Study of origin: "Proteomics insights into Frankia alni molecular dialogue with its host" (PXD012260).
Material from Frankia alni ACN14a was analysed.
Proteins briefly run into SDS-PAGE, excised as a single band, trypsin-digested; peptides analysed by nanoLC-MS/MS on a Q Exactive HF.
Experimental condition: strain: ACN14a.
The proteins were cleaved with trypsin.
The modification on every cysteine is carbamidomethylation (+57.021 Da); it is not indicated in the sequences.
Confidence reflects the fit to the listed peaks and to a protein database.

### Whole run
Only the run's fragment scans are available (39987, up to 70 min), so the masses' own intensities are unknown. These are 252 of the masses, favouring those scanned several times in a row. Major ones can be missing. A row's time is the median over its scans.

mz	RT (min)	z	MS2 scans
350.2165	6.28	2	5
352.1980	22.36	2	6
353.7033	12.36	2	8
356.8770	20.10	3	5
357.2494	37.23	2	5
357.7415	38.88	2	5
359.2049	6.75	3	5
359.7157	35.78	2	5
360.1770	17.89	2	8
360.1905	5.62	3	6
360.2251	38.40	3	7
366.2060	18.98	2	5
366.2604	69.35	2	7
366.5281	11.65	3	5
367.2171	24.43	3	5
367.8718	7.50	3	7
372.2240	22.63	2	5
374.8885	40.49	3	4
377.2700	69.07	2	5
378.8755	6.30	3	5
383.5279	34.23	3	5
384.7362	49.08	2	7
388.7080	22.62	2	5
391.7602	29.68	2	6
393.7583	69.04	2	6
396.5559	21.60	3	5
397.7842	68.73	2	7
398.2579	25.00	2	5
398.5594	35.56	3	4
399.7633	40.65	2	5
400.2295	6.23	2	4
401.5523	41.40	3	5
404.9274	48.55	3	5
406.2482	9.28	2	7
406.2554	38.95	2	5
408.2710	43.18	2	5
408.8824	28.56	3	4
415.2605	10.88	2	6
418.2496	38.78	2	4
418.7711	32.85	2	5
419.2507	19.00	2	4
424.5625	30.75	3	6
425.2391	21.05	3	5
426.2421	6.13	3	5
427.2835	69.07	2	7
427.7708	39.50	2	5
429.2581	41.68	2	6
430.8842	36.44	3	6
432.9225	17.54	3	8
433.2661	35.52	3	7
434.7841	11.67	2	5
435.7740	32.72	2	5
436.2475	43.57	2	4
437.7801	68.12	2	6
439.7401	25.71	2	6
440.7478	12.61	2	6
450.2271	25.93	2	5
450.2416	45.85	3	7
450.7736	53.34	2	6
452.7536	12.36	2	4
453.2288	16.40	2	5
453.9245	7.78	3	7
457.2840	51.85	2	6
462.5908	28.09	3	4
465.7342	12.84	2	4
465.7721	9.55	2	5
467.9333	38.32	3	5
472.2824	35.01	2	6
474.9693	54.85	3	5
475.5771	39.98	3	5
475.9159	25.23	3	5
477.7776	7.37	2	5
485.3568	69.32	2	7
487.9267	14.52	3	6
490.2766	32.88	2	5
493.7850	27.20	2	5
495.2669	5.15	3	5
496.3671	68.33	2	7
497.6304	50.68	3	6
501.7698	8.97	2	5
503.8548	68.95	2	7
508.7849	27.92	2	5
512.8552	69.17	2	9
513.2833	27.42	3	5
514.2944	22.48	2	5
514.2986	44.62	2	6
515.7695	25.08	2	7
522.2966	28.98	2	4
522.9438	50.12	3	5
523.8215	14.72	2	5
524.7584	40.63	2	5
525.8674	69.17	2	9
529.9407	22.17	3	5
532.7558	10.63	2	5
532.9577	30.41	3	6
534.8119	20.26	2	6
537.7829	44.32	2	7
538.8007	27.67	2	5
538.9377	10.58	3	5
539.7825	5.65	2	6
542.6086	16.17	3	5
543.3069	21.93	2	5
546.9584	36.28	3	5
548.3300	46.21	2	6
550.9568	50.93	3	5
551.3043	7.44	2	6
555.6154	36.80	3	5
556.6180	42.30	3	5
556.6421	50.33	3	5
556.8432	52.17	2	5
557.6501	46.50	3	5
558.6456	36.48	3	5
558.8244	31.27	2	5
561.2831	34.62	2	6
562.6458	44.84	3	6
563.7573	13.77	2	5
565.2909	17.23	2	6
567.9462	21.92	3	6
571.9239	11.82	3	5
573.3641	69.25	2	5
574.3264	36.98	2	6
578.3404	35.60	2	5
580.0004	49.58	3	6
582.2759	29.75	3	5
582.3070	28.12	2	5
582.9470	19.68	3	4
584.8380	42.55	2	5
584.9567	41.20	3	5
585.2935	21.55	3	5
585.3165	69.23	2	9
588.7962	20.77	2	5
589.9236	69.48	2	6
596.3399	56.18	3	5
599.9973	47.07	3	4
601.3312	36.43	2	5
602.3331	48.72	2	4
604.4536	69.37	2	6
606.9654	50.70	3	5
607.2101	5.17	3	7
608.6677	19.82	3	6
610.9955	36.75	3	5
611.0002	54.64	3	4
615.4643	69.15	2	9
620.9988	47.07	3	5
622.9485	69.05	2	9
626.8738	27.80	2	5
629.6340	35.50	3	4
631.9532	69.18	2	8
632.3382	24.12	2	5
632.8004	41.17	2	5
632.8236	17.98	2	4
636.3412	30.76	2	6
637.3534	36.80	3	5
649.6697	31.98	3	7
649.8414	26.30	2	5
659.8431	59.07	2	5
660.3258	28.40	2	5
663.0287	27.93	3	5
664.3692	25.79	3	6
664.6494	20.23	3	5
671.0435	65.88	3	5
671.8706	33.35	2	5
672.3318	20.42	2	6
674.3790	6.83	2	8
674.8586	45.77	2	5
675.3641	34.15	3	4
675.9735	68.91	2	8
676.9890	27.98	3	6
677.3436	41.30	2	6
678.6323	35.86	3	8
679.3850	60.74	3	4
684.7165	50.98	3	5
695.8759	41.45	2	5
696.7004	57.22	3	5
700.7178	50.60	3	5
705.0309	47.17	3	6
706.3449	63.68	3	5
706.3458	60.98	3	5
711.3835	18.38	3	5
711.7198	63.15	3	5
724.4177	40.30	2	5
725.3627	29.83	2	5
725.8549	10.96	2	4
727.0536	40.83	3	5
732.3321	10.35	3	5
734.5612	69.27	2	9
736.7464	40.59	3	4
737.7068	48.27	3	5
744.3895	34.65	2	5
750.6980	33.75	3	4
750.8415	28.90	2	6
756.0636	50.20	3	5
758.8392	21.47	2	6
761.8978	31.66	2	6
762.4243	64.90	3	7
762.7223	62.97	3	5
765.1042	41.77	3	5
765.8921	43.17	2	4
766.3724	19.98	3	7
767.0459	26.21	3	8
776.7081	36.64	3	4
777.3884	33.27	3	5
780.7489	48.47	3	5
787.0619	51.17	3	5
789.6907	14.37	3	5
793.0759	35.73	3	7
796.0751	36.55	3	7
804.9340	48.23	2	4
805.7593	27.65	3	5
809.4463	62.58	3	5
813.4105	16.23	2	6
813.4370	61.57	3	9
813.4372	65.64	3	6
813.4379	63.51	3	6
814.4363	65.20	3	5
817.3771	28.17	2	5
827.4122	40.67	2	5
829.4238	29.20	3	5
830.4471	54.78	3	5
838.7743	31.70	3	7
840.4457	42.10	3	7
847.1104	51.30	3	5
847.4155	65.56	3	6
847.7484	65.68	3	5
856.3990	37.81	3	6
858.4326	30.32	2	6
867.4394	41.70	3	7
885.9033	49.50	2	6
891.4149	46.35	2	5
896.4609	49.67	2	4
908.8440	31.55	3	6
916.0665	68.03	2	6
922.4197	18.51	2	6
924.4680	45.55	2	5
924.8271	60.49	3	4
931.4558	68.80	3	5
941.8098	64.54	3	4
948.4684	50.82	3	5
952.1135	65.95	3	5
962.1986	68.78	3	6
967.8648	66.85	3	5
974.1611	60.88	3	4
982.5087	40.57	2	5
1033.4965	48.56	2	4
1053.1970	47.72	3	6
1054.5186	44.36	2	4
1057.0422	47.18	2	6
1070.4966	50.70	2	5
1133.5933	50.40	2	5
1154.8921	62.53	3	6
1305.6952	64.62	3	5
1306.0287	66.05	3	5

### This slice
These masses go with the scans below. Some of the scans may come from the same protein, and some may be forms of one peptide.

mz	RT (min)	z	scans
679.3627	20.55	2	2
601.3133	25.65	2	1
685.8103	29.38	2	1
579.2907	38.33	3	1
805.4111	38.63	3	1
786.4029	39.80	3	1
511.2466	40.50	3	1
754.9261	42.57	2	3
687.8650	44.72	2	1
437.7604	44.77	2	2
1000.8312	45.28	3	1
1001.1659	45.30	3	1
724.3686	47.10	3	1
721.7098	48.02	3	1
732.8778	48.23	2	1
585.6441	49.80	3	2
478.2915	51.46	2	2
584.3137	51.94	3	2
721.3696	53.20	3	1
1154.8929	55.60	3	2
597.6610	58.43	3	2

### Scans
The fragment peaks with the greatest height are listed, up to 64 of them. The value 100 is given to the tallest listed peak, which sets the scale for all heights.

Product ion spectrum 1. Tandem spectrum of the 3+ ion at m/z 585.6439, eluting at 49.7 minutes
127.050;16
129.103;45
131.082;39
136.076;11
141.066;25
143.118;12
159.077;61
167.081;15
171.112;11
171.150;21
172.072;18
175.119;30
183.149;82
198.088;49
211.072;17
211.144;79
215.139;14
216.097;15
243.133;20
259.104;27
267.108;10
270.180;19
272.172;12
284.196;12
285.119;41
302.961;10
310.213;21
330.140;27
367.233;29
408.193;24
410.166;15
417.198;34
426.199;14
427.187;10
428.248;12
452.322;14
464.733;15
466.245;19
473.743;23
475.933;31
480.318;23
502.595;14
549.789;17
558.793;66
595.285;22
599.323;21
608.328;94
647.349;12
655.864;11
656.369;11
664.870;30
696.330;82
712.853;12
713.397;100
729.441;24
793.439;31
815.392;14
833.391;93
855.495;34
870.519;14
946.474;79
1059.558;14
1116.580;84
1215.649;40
Candidate: ASGNPLVGILHTEYAGR 99%
Fragment ions:
y13++ 713.40
y11++ 608.33
y7+ 833.39
y10+ 1116.58
int. PL-CO 183.15
y6+ 696.33
int. PL 211.14
y8+ 946.47
y10++ 558.79
b2+ 159.08
b3-H2O+ 198.09
y11+ 1215.65
a2+ 131.08
y7++ 417.20
y1+ 175.12
y12++ 664.87
int. PLVG 367.23
b4+ 330.14
int. SGN 259.10
b2-H2O+ 141.07
y7-H2O++ 408.19
int. PLVGI 480.32
y8++ 473.74
y5+ 595.29
int. PLV 310.21
y11-H2O++ 599.32
y4+ 466.25
int. LVG 270.18
int. GN 172.07
y10-H2O++ 549.79
y8-H2O++ 464.73
b5-NH3+ 410.17
b3+ 216.10
y9+ 1059.56
int. GI-CO 143.12
int. GIL 284.20
y12-H2O++ iso1 656.37
y12-H2O++ 655.86
int. GI 171.11
Imm-Y 136.08

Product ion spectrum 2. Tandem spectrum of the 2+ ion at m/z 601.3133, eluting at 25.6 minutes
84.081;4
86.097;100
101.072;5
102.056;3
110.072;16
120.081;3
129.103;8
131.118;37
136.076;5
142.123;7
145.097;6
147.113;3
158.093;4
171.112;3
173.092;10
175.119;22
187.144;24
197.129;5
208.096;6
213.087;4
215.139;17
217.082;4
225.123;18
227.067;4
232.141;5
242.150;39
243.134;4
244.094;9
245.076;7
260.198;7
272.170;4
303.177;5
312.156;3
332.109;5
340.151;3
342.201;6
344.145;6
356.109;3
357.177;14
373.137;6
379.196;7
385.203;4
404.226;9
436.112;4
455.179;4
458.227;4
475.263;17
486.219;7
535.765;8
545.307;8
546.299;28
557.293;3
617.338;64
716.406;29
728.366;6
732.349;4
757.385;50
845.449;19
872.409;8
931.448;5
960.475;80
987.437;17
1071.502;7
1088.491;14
Candidate: LQDEVAAATAGR 99%
Fragment ions:
Imm-L/I 86.10
y10+ 960.48
y7+ 617.34
b2+ 242.15
y8+ 716.41
y6+ 546.30
y1+ 175.12
y9+ 845.45
b2-NH3+ 225.12
y5+ 475.26
b3+ 357.18
int. AT 173.09
y4+ 404.23
int. QD 244.09
y11-H2O++ 535.77
y11-NH3+ 1071.50
b4+ 486.22
int. DE 245.08
int. DEV 344.15
int. AT-CO 145.10
int. QDE 373.14
Imm-Q 101.07
y3+ 303.18
y2+ 232.14
int. DE-H2O 227.07
int. DE-CO 217.08
y1-NH3+ 158.09
a4+ 458.23
b3-NH3+ 340.15
Imm-E 102.06
int. VA 171.11

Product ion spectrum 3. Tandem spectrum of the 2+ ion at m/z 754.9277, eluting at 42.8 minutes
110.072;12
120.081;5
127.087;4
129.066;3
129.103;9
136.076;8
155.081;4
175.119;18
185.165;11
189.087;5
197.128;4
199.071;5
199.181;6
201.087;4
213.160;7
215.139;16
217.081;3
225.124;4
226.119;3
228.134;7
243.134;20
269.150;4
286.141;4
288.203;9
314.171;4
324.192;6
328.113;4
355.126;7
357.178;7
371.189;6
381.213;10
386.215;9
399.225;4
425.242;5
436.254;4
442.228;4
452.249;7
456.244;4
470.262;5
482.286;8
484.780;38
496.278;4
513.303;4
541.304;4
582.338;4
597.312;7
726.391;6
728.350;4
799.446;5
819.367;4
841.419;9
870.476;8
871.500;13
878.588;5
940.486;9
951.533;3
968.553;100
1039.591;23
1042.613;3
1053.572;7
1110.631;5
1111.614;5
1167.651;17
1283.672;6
Candidate: ELVGAAPPSAIGATVR 90%
Fragment ions:
y10+ 968.55
y10++ 484.78
y11+ 1039.59
b2+ 243.13
y1+ 175.12
y13+ 1167.65
a2+ 215.14
y9+ 871.50
int. LV-CO 185.17
b4-H2O+ 381.21
b5-H2O+ 452.25
int. LV 213.16
int. VGA 228.13
b3-H2O+ 324.19
y12+ 1110.63
b5+ 470.26
b6+ 541.30
b4+ 399.23
b2-H2O+ 225.12
y9++ 436.25
a6+ 513.30
y10-NH3+ 951.53
int. GA 129.07

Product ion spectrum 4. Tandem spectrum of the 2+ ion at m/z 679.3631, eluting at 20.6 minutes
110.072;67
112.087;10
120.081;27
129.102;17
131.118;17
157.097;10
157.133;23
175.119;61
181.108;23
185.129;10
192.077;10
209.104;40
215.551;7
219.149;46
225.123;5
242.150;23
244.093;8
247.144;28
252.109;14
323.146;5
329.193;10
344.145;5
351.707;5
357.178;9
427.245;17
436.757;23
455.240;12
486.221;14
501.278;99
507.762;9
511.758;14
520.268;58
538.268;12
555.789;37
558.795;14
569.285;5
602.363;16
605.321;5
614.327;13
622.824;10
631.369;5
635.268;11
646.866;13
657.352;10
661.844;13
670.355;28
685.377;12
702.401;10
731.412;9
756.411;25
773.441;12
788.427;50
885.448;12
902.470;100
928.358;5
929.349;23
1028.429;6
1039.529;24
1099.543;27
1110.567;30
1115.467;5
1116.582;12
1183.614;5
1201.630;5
Compared with scan 2, the neutral mass is about 156.10 Da heavier. Shared peaks include that scan's b2+, b3+, b4+ and y1+. Moved by the same mass: that scan's y5+ to 631.37 (y6+ here), y6+ to 702.40 (y7+ here), y7+ to 773.44 (y8+ here), y10+ to 1116.58 (y11+ here).
Candidate: LQDEVAAATAGRR 99%
Fragment ions:
y10++ 501.28
y1+ 175.12
prec-H2O++ 670.36
y11-NH3+ 1099.54
y8-NH3+ 756.41
y9++ 436.76
b2+ 242.15
y11++ 558.80
b4+ 486.22
y7-NH3+ 685.38
y8+ 773.44
y11+ 1116.58
y12++ 622.82
Imm-R-NH3 112.09
y7+ 702.40
b3+ 357.18
y6+ 631.37
b12+ 1183.61
y7++ 351.71
b2-NH3+ 225.12
int. DEV 344.15

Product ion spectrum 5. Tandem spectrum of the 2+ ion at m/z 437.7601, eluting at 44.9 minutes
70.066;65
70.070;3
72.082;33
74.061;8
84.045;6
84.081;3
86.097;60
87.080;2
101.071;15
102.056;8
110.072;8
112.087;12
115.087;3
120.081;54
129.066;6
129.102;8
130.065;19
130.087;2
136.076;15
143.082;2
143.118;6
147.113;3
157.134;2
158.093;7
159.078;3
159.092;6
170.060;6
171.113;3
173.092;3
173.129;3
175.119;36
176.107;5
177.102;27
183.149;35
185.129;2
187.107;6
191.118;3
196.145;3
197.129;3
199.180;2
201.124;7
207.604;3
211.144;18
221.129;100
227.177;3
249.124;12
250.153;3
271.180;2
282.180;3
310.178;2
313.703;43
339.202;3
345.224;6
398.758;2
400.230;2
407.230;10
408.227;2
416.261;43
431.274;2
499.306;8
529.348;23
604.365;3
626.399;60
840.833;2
Candidate: TFPLAGIR 99%
Fragment ions:
a2+ 221.13
Imm-P 70.07
y6+ 626.40
Imm-L/I 86.10
Imm-F 120.08
y6++ 313.70
y4+ 416.26
y1+ 175.12
int. PL-CO 183.15
y5+ 529.35
int. PL 211.14
int. AG-CO 101.07
b2+ 249.12
Imm-R-NH3 112.09
a1+ 74.06
y1-NH3+ 158.09
int. GI-CO 143.12
y3+ 345.22
int. AG 129.07
int. PLAG 339.20
int. GI 171.11
int. PLA 282.18
int. LA-CO 157.13
int. LA 185.13
y2-NH3+ 271.18

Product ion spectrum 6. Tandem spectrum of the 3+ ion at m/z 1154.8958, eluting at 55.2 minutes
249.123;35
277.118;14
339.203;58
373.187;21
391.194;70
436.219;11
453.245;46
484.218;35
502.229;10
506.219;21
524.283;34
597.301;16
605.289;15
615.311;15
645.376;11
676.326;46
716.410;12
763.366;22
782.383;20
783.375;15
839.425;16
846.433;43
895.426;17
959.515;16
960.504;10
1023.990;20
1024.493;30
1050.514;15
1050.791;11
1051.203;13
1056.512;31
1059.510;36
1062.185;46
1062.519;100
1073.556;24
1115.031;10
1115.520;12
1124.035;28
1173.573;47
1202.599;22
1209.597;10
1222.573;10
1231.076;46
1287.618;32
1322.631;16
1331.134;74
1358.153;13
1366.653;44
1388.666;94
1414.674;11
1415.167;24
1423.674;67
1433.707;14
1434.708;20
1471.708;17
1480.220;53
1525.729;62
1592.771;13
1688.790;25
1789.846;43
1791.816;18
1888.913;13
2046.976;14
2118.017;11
Candidate: not identified
A peptide near this m/z would explain some peaks: EFPQLNASLDVEAGTVTYHGEENLGIAVDSER [z=3] - b2+ 277.12, y3+ 391.19, b4+ 502.23, y4+ 506.22, y5+ 605.29, b5+ 615.31, y6+ 676.33, y8+ 846.43, y9+ 959.52, y10+ 1073.56, y11+ 1202.60, y13+ 1388.67, b14+ 1471.71, y14+ 1525.73, y15+ 1688.79, y16+ 1789.85, y17+ 1888.91, y19+ 2046.98, y20+ 2118.02

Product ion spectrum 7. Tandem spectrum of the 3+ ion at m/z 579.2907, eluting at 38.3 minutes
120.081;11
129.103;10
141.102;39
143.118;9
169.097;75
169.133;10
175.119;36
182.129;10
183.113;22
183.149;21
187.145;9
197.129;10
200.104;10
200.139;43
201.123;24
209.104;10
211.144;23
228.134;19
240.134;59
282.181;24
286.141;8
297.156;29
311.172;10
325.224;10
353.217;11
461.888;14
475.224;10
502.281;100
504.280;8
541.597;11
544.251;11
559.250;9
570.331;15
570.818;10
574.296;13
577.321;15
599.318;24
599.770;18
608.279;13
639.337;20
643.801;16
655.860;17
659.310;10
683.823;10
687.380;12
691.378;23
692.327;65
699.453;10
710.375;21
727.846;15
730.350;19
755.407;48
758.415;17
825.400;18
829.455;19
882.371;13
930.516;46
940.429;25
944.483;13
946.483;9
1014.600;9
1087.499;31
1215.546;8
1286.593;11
Candidate: LPAAPAQFDDAHPVMR 99%
Fragment ions:
y4+ 502.28
y12++ 692.33
int. PAA 240.13
y1+ 175.12
y9+ 1087.50
int. PAQ 297.16
y8+ 940.43
b3+ 282.18
b2+ 211.14
a2+ 183.15
y6+ 710.38
y5+ 639.34
y10-NH3++ 599.77
y7+ 825.40
y11++ 643.80
y13++ 727.85
y10++ 608.28
y15+++ 541.60
Imm-F 120.08
y9++ 544.25
b4+ 353.22
y11+ 1286.59
int. AAPA 311.17
a4+ 325.22
int. PAQFD 559.25
y10+ 1215.55
Probably co-isolated: NLTAALVGQDR [z=2] - b2+ 228.13, y4+ 475.22, y5+ 574.30, y6+ 687.38, y7+ 758.42, y8+ 829.46

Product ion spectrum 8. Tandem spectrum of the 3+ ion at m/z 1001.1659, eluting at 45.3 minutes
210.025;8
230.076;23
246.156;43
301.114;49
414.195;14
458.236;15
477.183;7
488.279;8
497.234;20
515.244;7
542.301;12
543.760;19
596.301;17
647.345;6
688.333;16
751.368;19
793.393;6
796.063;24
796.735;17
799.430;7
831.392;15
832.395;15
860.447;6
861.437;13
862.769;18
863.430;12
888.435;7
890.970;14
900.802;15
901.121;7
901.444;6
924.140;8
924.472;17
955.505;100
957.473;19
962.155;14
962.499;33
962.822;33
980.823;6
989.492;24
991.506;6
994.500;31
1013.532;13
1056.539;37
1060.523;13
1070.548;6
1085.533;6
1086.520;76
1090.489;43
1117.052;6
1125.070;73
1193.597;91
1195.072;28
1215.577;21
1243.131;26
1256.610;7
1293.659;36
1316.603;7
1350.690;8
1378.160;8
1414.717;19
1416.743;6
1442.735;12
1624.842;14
Candidate: DNALTVHHSDERPLPGSLAETAAEIEAR isolated at M+2 99%
Fragment ions:
y18++ 955.51
y22++ 1193.60
y21++ 1125.07
b3+ 301.11
y2+ 246.16
b10+ 1090.49
y20++ 1056.54
y24++ 1293.66
prec-H2O+++ 994.50
y23++ 1243.13
y9+ 989.49
b2+ 230.08
b5-H2O+ 497.23
b7+ 751.37
b9-H2O+ 957.47
y14+ 1414.72
b6-H2O+ 596.30
y26+++ iso1 924.47
b12++ 688.33
y16+ 1624.84
y27+++ 962.16
y17++ 890.97
b4+ 414.20
b16-H2O++ 861.44
y10+ 1060.52
y27++ 1442.74
y4+ 488.28
y26+++ 924.14
b8+ 888.44
b24++ 1256.61
int. HHSD 477.18
b5+ 515.24
y8+ 860.45
b14++ 793.39

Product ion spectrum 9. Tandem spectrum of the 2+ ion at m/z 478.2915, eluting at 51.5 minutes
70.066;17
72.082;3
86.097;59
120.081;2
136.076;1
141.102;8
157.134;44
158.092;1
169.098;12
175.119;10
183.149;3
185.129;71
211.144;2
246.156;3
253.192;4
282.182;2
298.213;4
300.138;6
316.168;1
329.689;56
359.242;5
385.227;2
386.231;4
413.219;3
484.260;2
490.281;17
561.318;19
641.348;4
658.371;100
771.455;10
Candidate: ALLPAMLAR 99%
Fragment ions:
y6+ 658.37
b2+ 185.13
Imm-L/I 86.10
y6++ 329.69
a2+ 157.13
y5+ 561.32
Imm-P 70.07
y4+ 490.28
int. PA 169.10
y7+ 771.46
y1+ 175.12
int. PA-CO 141.10
int. PAM 300.14
y3+ 359.24
b3+ 298.21
y6-NH3+ 641.35
y7++ 386.23
y2+ 246.16
int. LPAM 413.22
int. LP-CO 183.15
int. PAMLA 484.26
int. LP 211.14
int. LPA 282.18
int. AML 316.17
y1-NH3+ 158.09

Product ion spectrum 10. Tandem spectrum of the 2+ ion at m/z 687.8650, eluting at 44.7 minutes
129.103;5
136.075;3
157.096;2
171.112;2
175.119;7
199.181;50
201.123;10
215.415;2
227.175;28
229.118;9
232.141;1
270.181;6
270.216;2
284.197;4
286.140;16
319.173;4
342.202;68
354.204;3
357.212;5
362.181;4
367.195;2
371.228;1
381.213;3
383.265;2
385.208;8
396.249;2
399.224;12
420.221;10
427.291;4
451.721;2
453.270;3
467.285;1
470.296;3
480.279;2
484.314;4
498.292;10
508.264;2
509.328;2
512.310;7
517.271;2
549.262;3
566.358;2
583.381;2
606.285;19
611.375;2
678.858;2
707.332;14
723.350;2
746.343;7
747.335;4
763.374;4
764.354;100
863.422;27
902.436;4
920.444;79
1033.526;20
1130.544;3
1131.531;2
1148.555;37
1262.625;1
Candidate: LLDLGVGTGETSGR 99%
Fragment ions:
y8+ 764.35
y10+ 920.44
b3+ 342.20
a2+ 199.18
y12+ 1148.56
b2+ 227.18
y9+ 863.42
y11+ 1033.53
y6+ 606.29
int. DLG 286.14
y7+ 707.33
int. LDLG 399.22
y4+ 420.22
int. LD-CO 201.12
int. LD 229.12
int. DLGV 385.21
y1+ 175.12
b5+ 512.31
y8-H2O+ 746.34
int. LGV 270.18
int. GV-CO 129.10
y10-H2O+ 902.44
a5+ 484.31
y3+ 319.17
y12-H2O+ 1130.54
y5+ 549.26
y12-NH3+ 1131.53
int. LG 171.11
a6+ 583.38
y10-H2O++ 451.72
b6+ 611.38
y11-H2O++ 508.26
int. GV 157.10
prec-H2O++ 678.86
y11++ 517.27
y2+ 232.14

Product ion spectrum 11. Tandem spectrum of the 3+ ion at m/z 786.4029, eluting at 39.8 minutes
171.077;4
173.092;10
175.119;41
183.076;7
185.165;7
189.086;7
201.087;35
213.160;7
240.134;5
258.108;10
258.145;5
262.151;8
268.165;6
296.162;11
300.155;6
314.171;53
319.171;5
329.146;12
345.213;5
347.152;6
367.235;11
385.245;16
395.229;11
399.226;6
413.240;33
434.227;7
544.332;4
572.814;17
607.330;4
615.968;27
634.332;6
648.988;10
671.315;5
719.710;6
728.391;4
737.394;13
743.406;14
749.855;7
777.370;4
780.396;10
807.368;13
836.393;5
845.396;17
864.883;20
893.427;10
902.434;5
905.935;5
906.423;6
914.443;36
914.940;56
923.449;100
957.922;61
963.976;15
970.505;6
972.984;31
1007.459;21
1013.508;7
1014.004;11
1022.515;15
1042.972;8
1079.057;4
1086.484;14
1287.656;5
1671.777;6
Candidate: EALVVPCDLTDRESVEAAARR 99%
Fragment ions:
y16++ 923.45
y16-NH3++ 914.94
b3+ 314.17
y1+ 175.12
y16-H2O++ 914.44
b2+ 201.09
b4+ 413.24
y17++ 972.98
y10++ 572.81
a4+ 385.25
y17-H2O++ 963.98
y18++ 1022.52
y13++ 737.39
b4-H2O+ 395.23
b3-H2O+ 296.16
y18-H2O++ iso1 1014.00
prec-H2O+++ 780.40
a2+ 173.09
b2-H2O+ 183.08
int. LV-CO 185.17
y18-H2O++ 1013.51
int. LV 213.16
y19+++ 719.71
int. VEA 300.16
y9-H2O+ 970.51
y19++ 1079.06
y13-H2O++ 728.39
y5+ 544.33

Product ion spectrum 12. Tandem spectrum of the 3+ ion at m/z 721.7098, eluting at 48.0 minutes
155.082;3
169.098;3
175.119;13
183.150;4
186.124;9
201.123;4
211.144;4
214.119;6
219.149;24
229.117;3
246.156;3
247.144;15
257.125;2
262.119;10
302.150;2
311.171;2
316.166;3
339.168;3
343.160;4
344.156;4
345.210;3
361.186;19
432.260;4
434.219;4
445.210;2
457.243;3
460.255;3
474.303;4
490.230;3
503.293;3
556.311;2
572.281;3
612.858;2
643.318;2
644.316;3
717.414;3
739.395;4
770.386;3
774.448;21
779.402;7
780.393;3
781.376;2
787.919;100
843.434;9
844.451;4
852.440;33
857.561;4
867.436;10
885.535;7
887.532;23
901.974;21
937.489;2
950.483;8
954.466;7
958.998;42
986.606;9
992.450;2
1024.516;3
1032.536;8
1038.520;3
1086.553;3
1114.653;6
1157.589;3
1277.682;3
Candidate: VFNVEPGFVATERNEISVR 99%
Fragment ions:
y14++ 787.92
y17++ 959.00
y15++ 852.44
a2+ 219.15
b3+ 361.19
b2+ 247.14
y1+ 175.12
int. FN 262.12
y15-H2O++ 843.43
int. NV-CO 186.12
y18++ 1032.54
y17-NH3++ 950.48
y14-NH3++ 779.40
int. NV 214.12
int. IS 201.12
a4+ 432.26
y4+ 474.30
y13++ 739.40
int. NVE 343.16
b3-NH3+ 344.16
b4+ 460.26
int. VE 229.12
y9-NH3+ 1086.55
b5-NH3+ 572.28
int. PG 155.08
int. FNVE 490.23
y10-NH3+ 1157.59
int. PGF 302.15

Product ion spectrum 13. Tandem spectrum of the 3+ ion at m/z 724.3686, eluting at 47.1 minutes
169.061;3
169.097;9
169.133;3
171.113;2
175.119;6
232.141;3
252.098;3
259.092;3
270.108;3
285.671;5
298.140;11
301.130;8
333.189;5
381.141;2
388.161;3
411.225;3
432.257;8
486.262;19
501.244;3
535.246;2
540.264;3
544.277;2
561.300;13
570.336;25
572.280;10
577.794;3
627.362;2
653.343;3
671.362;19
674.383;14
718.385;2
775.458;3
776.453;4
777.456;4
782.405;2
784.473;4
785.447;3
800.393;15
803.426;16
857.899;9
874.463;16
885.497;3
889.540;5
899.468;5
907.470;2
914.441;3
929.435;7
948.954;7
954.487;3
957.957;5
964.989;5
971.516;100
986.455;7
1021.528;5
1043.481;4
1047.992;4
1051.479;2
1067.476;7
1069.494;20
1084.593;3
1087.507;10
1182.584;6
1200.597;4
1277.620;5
Candidate: YHSLAVEEGTLPAEIEVTGR 99%
Fragment ions:
y9+ 971.52
b10-H2O+ 1069.49
y9++ 486.26
y8+ 874.46
y7+ 803.43
b7+ 800.39
y6+ 674.38
y5+ 561.30
int. PAE 298.14
b10+ 1087.51
b5+ 572.28
int. PA 169.10
y4+ 432.26
b2+ 301.13
b8+ 929.44
b9+ 986.46
y1+ 175.12
b11-H2O+ 1182.58
y3+ 333.19
b11+ 1200.60
int. PAEIE 540.26
y2+ 232.14
y9-NH3+ 954.49
b4+ 501.24
int. LPAE 411.23
int. EE 259.09
y10+ 1084.59
b6-H2O+ 653.34
b3+ 388.16
y5-NH3+ 544.28
b10-H2O++ 535.25
int. AV 171.11

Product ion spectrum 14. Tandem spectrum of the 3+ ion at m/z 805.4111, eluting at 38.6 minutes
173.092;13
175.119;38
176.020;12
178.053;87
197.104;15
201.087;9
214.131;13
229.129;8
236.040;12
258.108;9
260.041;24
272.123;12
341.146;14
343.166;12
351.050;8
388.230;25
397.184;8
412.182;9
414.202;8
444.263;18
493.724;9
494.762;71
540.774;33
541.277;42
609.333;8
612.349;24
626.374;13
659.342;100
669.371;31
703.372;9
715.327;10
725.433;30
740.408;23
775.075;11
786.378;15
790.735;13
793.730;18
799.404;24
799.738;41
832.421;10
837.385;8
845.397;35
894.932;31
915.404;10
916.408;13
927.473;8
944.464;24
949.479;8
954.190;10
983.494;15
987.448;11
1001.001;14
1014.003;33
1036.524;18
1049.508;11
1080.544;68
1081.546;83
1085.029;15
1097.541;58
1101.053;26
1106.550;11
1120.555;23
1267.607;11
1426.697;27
Candidate: GREALVVPCDLTDRESVEAAAR 99%
Fragment ions:
y12++ 659.34
y9++ 494.76
b10+ 1097.54
prec-NH3+++ 799.74
y1+ 175.12
y15++ 845.40
b18++ 1014.00
y16++ 894.93
b7+ 725.43
b13+ 1426.70
y20++ 1101.05
y4+ 388.23
y17++ 944.46
prec-H2O+++ 799.40
b21++ 1120.56
y19++ 1036.52
b20++ 1085.03
b2-NH3+ 197.10
y18++ 1001.00
b6+ 626.37
b2+ 214.13
int. EA-CO 173.09
int. EAA 272.12
b3+ 343.17
b19++ 1049.51
y8+ 832.42
int. EA 201.09
y7+ 703.37
b17++ 949.48
b4+ 414.20
b4-NH3+ 397.18
y2-NH3+ 229.13
b6-NH3+ 609.33

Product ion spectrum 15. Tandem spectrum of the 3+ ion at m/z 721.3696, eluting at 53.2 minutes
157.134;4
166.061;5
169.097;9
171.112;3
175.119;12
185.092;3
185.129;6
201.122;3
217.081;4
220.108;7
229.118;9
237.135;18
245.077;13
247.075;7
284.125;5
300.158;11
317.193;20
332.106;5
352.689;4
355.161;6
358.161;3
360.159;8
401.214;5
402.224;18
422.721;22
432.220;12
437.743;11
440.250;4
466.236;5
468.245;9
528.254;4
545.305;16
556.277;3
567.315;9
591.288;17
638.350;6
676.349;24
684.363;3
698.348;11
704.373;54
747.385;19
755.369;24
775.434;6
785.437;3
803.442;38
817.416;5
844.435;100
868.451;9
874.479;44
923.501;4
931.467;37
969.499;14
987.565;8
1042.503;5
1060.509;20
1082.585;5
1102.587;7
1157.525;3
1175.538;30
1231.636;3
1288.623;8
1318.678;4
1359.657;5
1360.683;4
Candidate: VHPDAALVALDESPAMLDAAR 99%
Fragment ions:
y8+ 844.44
b7+ 704.37
b9+ 874.48
b8+ 803.44
y9+ 931.47
y11+ 1175.54
y6+ 676.35
y8++ 422.72
y3+ 317.19
y10+ 1060.51
y7+ 747.39
b8++ 402.22
b2+ 237.14
b6+ 591.29
y5+ 545.31
int. DE 245.08
y1+ 175.12
y4+ 432.22
b9++ 437.74
int. ALD 300.16
int. PDAAL 468.25
int. PA 169.10
int. LD 229.12
int. PDAALV 567.32
int. MLD 360.16
b10+ 987.57
y12+ 1288.62
b11+ 1102.59
int. PDAA 355.16
int. AL 185.13
y13+ 1359.66
int. PDA 284.13
y10-H2O+ 1042.50
int. DES 332.11
y9++ 466.24
int. ES 217.08
b7++ 352.69
int. AL-CO 157.13
int. LDE 358.16
b12+ 1231.64
int. LD-CO 201.12
y11-H2O+ 1157.53
b8-H2O+ 785.44
int. VA 171.11
int. SP 185.09

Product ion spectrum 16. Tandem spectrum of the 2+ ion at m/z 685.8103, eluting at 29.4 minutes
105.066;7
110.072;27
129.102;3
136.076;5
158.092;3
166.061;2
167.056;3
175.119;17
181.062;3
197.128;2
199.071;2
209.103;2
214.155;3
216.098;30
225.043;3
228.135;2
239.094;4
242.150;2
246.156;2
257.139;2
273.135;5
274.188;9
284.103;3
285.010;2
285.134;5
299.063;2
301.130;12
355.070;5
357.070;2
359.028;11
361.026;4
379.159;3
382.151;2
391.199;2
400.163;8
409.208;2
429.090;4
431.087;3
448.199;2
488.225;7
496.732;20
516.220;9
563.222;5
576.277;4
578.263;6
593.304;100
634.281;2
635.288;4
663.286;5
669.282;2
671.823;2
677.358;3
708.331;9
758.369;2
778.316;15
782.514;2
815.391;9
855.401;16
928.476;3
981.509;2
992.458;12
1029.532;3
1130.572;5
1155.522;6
Candidate: SQYHFDPGTYR 99%
Fragment ions:
y5+ 593.30
b2+ 216.10
Imm-H 110.07
y8++ 496.73
y1+ 175.12
y7+ 855.40
b6+ 778.32
int. YH 301.13
y8+ 992.46
b4+ 516.22
y6+ 708.33
int. HFD 400.16
y8-NH3++ 488.23
y9+ 1155.52
y9++ 578.26
int. YH-CO 273.14
int. YHFD 563.22
int. HF 285.13
b5+ 663.29
Imm-Y 136.08
y5-NH3+ 576.28
b3+ 379.16
y1-NH3+ 158.09
b2-NH3+ 199.07
int. HF-CO 257.14
int. YHF 448.20

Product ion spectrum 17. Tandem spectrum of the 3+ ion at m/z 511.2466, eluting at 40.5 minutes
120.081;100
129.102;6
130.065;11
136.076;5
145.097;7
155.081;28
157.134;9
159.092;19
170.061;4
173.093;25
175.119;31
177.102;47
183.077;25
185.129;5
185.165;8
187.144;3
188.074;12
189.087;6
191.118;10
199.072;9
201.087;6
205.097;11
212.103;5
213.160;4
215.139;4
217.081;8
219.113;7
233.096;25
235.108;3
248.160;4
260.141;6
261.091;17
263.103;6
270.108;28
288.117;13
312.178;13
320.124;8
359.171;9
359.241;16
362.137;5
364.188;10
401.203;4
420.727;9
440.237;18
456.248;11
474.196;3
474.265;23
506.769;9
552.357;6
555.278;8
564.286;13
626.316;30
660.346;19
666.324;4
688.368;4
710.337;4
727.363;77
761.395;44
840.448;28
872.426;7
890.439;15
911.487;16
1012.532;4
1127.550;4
Candidate: EAGFDTAITWQHR 99%
Fragment ions:
Imm-F 120.08
y5+ 727.36
int. GF-CO 177.10
y1+ 175.12
y4+ 626.32
y6+ 840.45
int. DTA-H2O 270.11
b2-H2O+ 183.08
a2+ 173.09
Imm-W 159.09
y3+ 440.24
y7+ 911.49
y9++ 564.29
y2+ 312.18
int. DTA 288.12
int. GF 205.10
y7++ 456.25
y5++ 364.19
y6++ 420.73
y8++ 506.77
int. DT-H2O 199.07
int. AI-CO 157.13
int. DT 217.08
y9-H2O++ 555.28
int. GFD 320.12
int. DT-CO 189.09
int. FD 263.10
b2+ 201.09
int. AI 185.13
int. IT 215.14
y5-NH3+ 710.34
y8+ 1012.53
y11++ 666.32
y9+ 1127.55
int. DTAI 401.20
int. IT-CO 187.14
int. FD-CO 235.11
Probably co-isolated: METWDAIR [z=2] - b2+ 261.09, y3+ 359.24, b3+ 362.14, y4+ 474.27, y5+ 660.35, y6+ 761.40, y7+ 890.44

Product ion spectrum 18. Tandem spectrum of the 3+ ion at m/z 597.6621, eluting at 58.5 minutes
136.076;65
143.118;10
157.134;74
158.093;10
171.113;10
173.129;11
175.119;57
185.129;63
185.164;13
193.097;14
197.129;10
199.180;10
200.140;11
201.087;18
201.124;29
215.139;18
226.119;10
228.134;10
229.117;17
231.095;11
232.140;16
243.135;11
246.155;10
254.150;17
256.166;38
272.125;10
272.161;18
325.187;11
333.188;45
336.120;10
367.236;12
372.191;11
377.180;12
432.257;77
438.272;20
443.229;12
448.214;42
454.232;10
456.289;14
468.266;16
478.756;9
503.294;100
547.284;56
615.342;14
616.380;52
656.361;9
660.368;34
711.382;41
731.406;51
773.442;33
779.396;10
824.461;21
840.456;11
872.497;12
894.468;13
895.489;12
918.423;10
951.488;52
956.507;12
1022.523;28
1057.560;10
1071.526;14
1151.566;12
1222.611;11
Candidate: AIALSLAEAGYDLAVSAR 99%
Fragment ions:
y5+ 503.29
y4+ 432.26
a2+ 157.13
Imm-Y 136.08
b2+ 185.13
y1+ 175.12
y6+ 616.38
y9+ 951.49
y7+ 731.41
y3+ 333.19
b3+ 256.17
int. LS 201.12
y10+ 1022.52
b5-H2O+ 438.27
int. AE 201.09
int. ALS 272.16
int. ALS-H2O 254.15
int. DL 229.12
y8+ 894.47
y11+ 1151.57
int. LS-CO 173.13
y12+ 1222.61
int. AV-CO 143.12
y2+ 246.16
int. GYD 336.12
int. AV 171.11
y1-NH3+ 158.09
int. AEA 272.13
Probably co-isolated: ELFAVGDDAVLLVASDR [z=3] - b2+ 243.14, y3+ 377.18, y4+ 448.21, y5+ 547.28, y6+ 660.37, b9+ 918.42

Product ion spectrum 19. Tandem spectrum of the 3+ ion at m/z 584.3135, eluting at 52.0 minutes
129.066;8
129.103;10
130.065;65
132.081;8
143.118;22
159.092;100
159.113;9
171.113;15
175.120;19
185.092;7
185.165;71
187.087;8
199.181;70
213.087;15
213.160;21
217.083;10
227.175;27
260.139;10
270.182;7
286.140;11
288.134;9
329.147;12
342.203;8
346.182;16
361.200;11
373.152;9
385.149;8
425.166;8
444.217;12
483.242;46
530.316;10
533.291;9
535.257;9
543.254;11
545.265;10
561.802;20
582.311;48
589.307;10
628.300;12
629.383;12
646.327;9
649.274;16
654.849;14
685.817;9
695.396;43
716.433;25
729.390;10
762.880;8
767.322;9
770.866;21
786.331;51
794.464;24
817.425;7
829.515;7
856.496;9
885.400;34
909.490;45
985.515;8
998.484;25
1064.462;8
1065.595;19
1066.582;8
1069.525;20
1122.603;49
Candidate: ILDTWGGVDVIVHNGR 99%
Fragment ions:
Imm-W 159.09
int. VI-CO 185.17
a2+ 199.18
y11+ 1122.60
y5+ 582.31
y4+ 483.24
y8+ 909.49
y6+ 695.40
b2+ 227.18
y7+ 794.46
int. VI 213.16
y11++ 561.80
y1+ 175.12
y3+ 346.18
y12++ 654.85
int. GGVD 329.15
int. TW-CO 260.14
int. DT 217.08
int. TW 288.13
y10++ 533.29
y12-NH3++ 646.33
b3+ 342.20
y14++ 762.88

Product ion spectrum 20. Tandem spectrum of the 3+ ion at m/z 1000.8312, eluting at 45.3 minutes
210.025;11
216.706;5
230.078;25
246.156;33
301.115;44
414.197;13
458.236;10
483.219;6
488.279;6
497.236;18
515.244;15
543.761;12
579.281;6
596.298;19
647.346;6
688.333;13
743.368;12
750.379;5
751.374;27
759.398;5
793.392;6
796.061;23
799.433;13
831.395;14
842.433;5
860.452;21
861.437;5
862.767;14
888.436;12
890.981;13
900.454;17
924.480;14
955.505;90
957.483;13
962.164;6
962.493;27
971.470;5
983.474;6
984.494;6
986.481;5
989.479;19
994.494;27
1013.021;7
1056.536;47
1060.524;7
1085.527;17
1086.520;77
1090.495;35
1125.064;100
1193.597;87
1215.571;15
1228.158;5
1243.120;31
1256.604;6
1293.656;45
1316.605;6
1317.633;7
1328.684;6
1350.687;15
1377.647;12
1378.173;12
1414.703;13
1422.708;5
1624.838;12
Candidate: DNALTVHHSDERPLPGSLAETAAEIEAR isolated at M+1 99%
Fragment ions:
y21++ 1125.06
y18++ 955.51
y22++ 1193.60
y20++ 1056.54
y24++ 1293.66
b3+ 301.12
b10+ 1090.50
y2+ 246.16
y23++ 1243.12
b7+ 751.37
prec-H2O+++ 994.49
b2+ 230.08
y8+ 860.45
y9+ 989.48
b6-H2O+ 596.30
b5-H2O+ 497.24
b5+ 515.24
b4+ 414.20
y17++ 890.98
b12++ 688.33
y14+ 1414.70
b26++ 1377.65
y16+ 1624.84
b8+ 888.44
y19++ 1013.02
y10+ 1060.52
y4+ 488.28
b24++ 1256.60
b14++ 793.39
y8-H2O+ 842.43
b16-H2O++ 861.44
y7+ 759.40
y9-H2O+ 971.47

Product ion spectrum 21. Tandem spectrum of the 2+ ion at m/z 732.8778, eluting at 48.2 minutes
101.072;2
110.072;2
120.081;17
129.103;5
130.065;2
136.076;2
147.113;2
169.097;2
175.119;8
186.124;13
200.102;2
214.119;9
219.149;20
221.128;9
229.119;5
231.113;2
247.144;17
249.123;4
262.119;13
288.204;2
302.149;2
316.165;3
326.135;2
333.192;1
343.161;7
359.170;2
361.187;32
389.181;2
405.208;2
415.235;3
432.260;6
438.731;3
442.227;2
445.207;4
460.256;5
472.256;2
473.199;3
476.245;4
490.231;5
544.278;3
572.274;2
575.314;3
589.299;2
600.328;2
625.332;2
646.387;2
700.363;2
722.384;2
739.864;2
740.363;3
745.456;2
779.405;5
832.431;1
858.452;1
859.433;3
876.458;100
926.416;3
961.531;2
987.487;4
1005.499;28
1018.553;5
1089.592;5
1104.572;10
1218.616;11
Against scan 12, the neutral mass is about 698.37 Da lighter. Recurring here: that scan's b2+, b3+, b4+ and y1+. Shifted by that mass, divided by the ion's charge: that scan's y14++ to 438.73 (y8++ here).
Candidate: VFNVEPGFVATER 99%
Fragment ions:
y8+ 876.46
b3+ 361.19
y9+ 1005.50
a2+ 219.15
b2+ 247.14
Imm-F 120.08
int. NV-CO 186.12
int. FN 262.12
y11+ 1218.62
y10+ 1104.57
int. NV 214.12
y1+ 175.12
int. NVE 343.16
a4+ 432.26
int. FNVE 490.23
y7+ 779.41
b4+ 460.26
int. VE 229.12
y9-H2O+ 987.49
y4+ 476.25
y8-NH3+ 859.43
y5+ 575.31
y8++ 438.73
y10-NH3++ 544.28
b5-NH3+ 572.27
y6+ 722.38
int. PGF 302.15
b5+ 589.30
y3+ 405.21
int. PGFVA 472.26
a3+ 333.19
y8-H2O+ 858.45
Probably co-isolated: FTQAGSEVSTLLGR [z=2] - b2+ 249.12, y6+ 646.39, y7+ 745.46, y9+ 961.53, y10+ 1018.55, y11+ 1089.59

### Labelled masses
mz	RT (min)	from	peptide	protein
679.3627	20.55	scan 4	LQDEVAAATAGRR	Methyltransferase (Q0RAU7)
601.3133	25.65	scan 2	LQDEVAAATAGR	Methyltransferase (Q0RAU7)
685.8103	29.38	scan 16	SQYHFDPGTYR	Methyltransferase (Q0RAU7)
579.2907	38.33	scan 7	LPAAPAQFDDAHPVMR	Formyl-CoA transferase (Q0RK36)
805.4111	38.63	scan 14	GREALVVPCDLTDRESVEAAAR	Short chain dehydrogenase/reductase (Q0RLB9)
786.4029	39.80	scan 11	EALVVPCDLTDRESVEAAARR	Short chain dehydrogenase/reductase (Q0RLB9)
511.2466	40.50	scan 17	EAGFDTAITWQHR	Methyltransferase (Q0RAU7)
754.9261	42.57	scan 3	ELVGAAPPSAIGATVR	Short chain dehydrogenase/reductase (Q0RLB9)
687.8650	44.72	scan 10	LLDLGVGTGETSGR	Methyltransferase (Q0RAU7)
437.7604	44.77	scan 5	TFPLAGIR	Formyl-CoA transferase (Q0RK36)
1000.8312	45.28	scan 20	DNALTVHHSDERPLPGSLAETAAEIEAR isolated at M+1	Short chain dehydrogenase/reductase (Q0RLB9)
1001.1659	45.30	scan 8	DNALTVHHSDERPLPGSLAETAAEIEAR isolated at M+2	Short chain dehydrogenase/reductase (Q0RLB9)
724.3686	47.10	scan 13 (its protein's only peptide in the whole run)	YHSLAVEEGTLPAEIEVTGR	pabA (rests on one peptide)
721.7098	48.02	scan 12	VFNVEPGFVATERNEISVR	Short chain dehydrogenase/reductase (Q0RLB9)
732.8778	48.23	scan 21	VFNVEPGFVATER	Short chain dehydrogenase/reductase (Q0RLB9)
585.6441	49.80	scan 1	ASGNPLVGILHTEYAGR	Short chain dehydrogenase/reductase (Q0RLB9)
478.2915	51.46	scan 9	ALLPAMLAR	Short chain dehydrogenase/reductase (Q0RLB9)
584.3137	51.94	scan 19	ILDTWGGVDVIVHNGR	Short chain dehydrogenase/reductase (Q0RLB9)
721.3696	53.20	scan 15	VHPDAALVALDESPAMLDAAR	Methyltransferase (Q0RAU7)
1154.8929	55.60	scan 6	unassigned	-
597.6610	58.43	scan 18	AIALSLAEAGYDLAVSAR	Short chain dehydrogenase/reductase (Q0RLB9)

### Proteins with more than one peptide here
- Scans 1, 3, 8, 9, 11, 12, 14, 18, 19, 20 and 21: 10 peptides of Short chain dehydrogenase/reductase (FRAAL3042, Q0RLB9). These scans cover residues 27-44, 53-119, 154-162, 197-213, 217-235 and 240-255 of its 286 residues.
- Scans 2, 4, 10, 15, 16 and 17: 6 peptides of Methyltransferase (FRAAL6820, Q0RAU7). These scans cover residues 2-12, 25-37, 41-54, 58-78 and 171-183 of its 195 residues.
- Scans 5 and 7: 2 peptides of Formyl-CoA transferase (FRAAL3480, Q0RK36). These scans cover residues 2-9 and 349-364 of its 403 residues.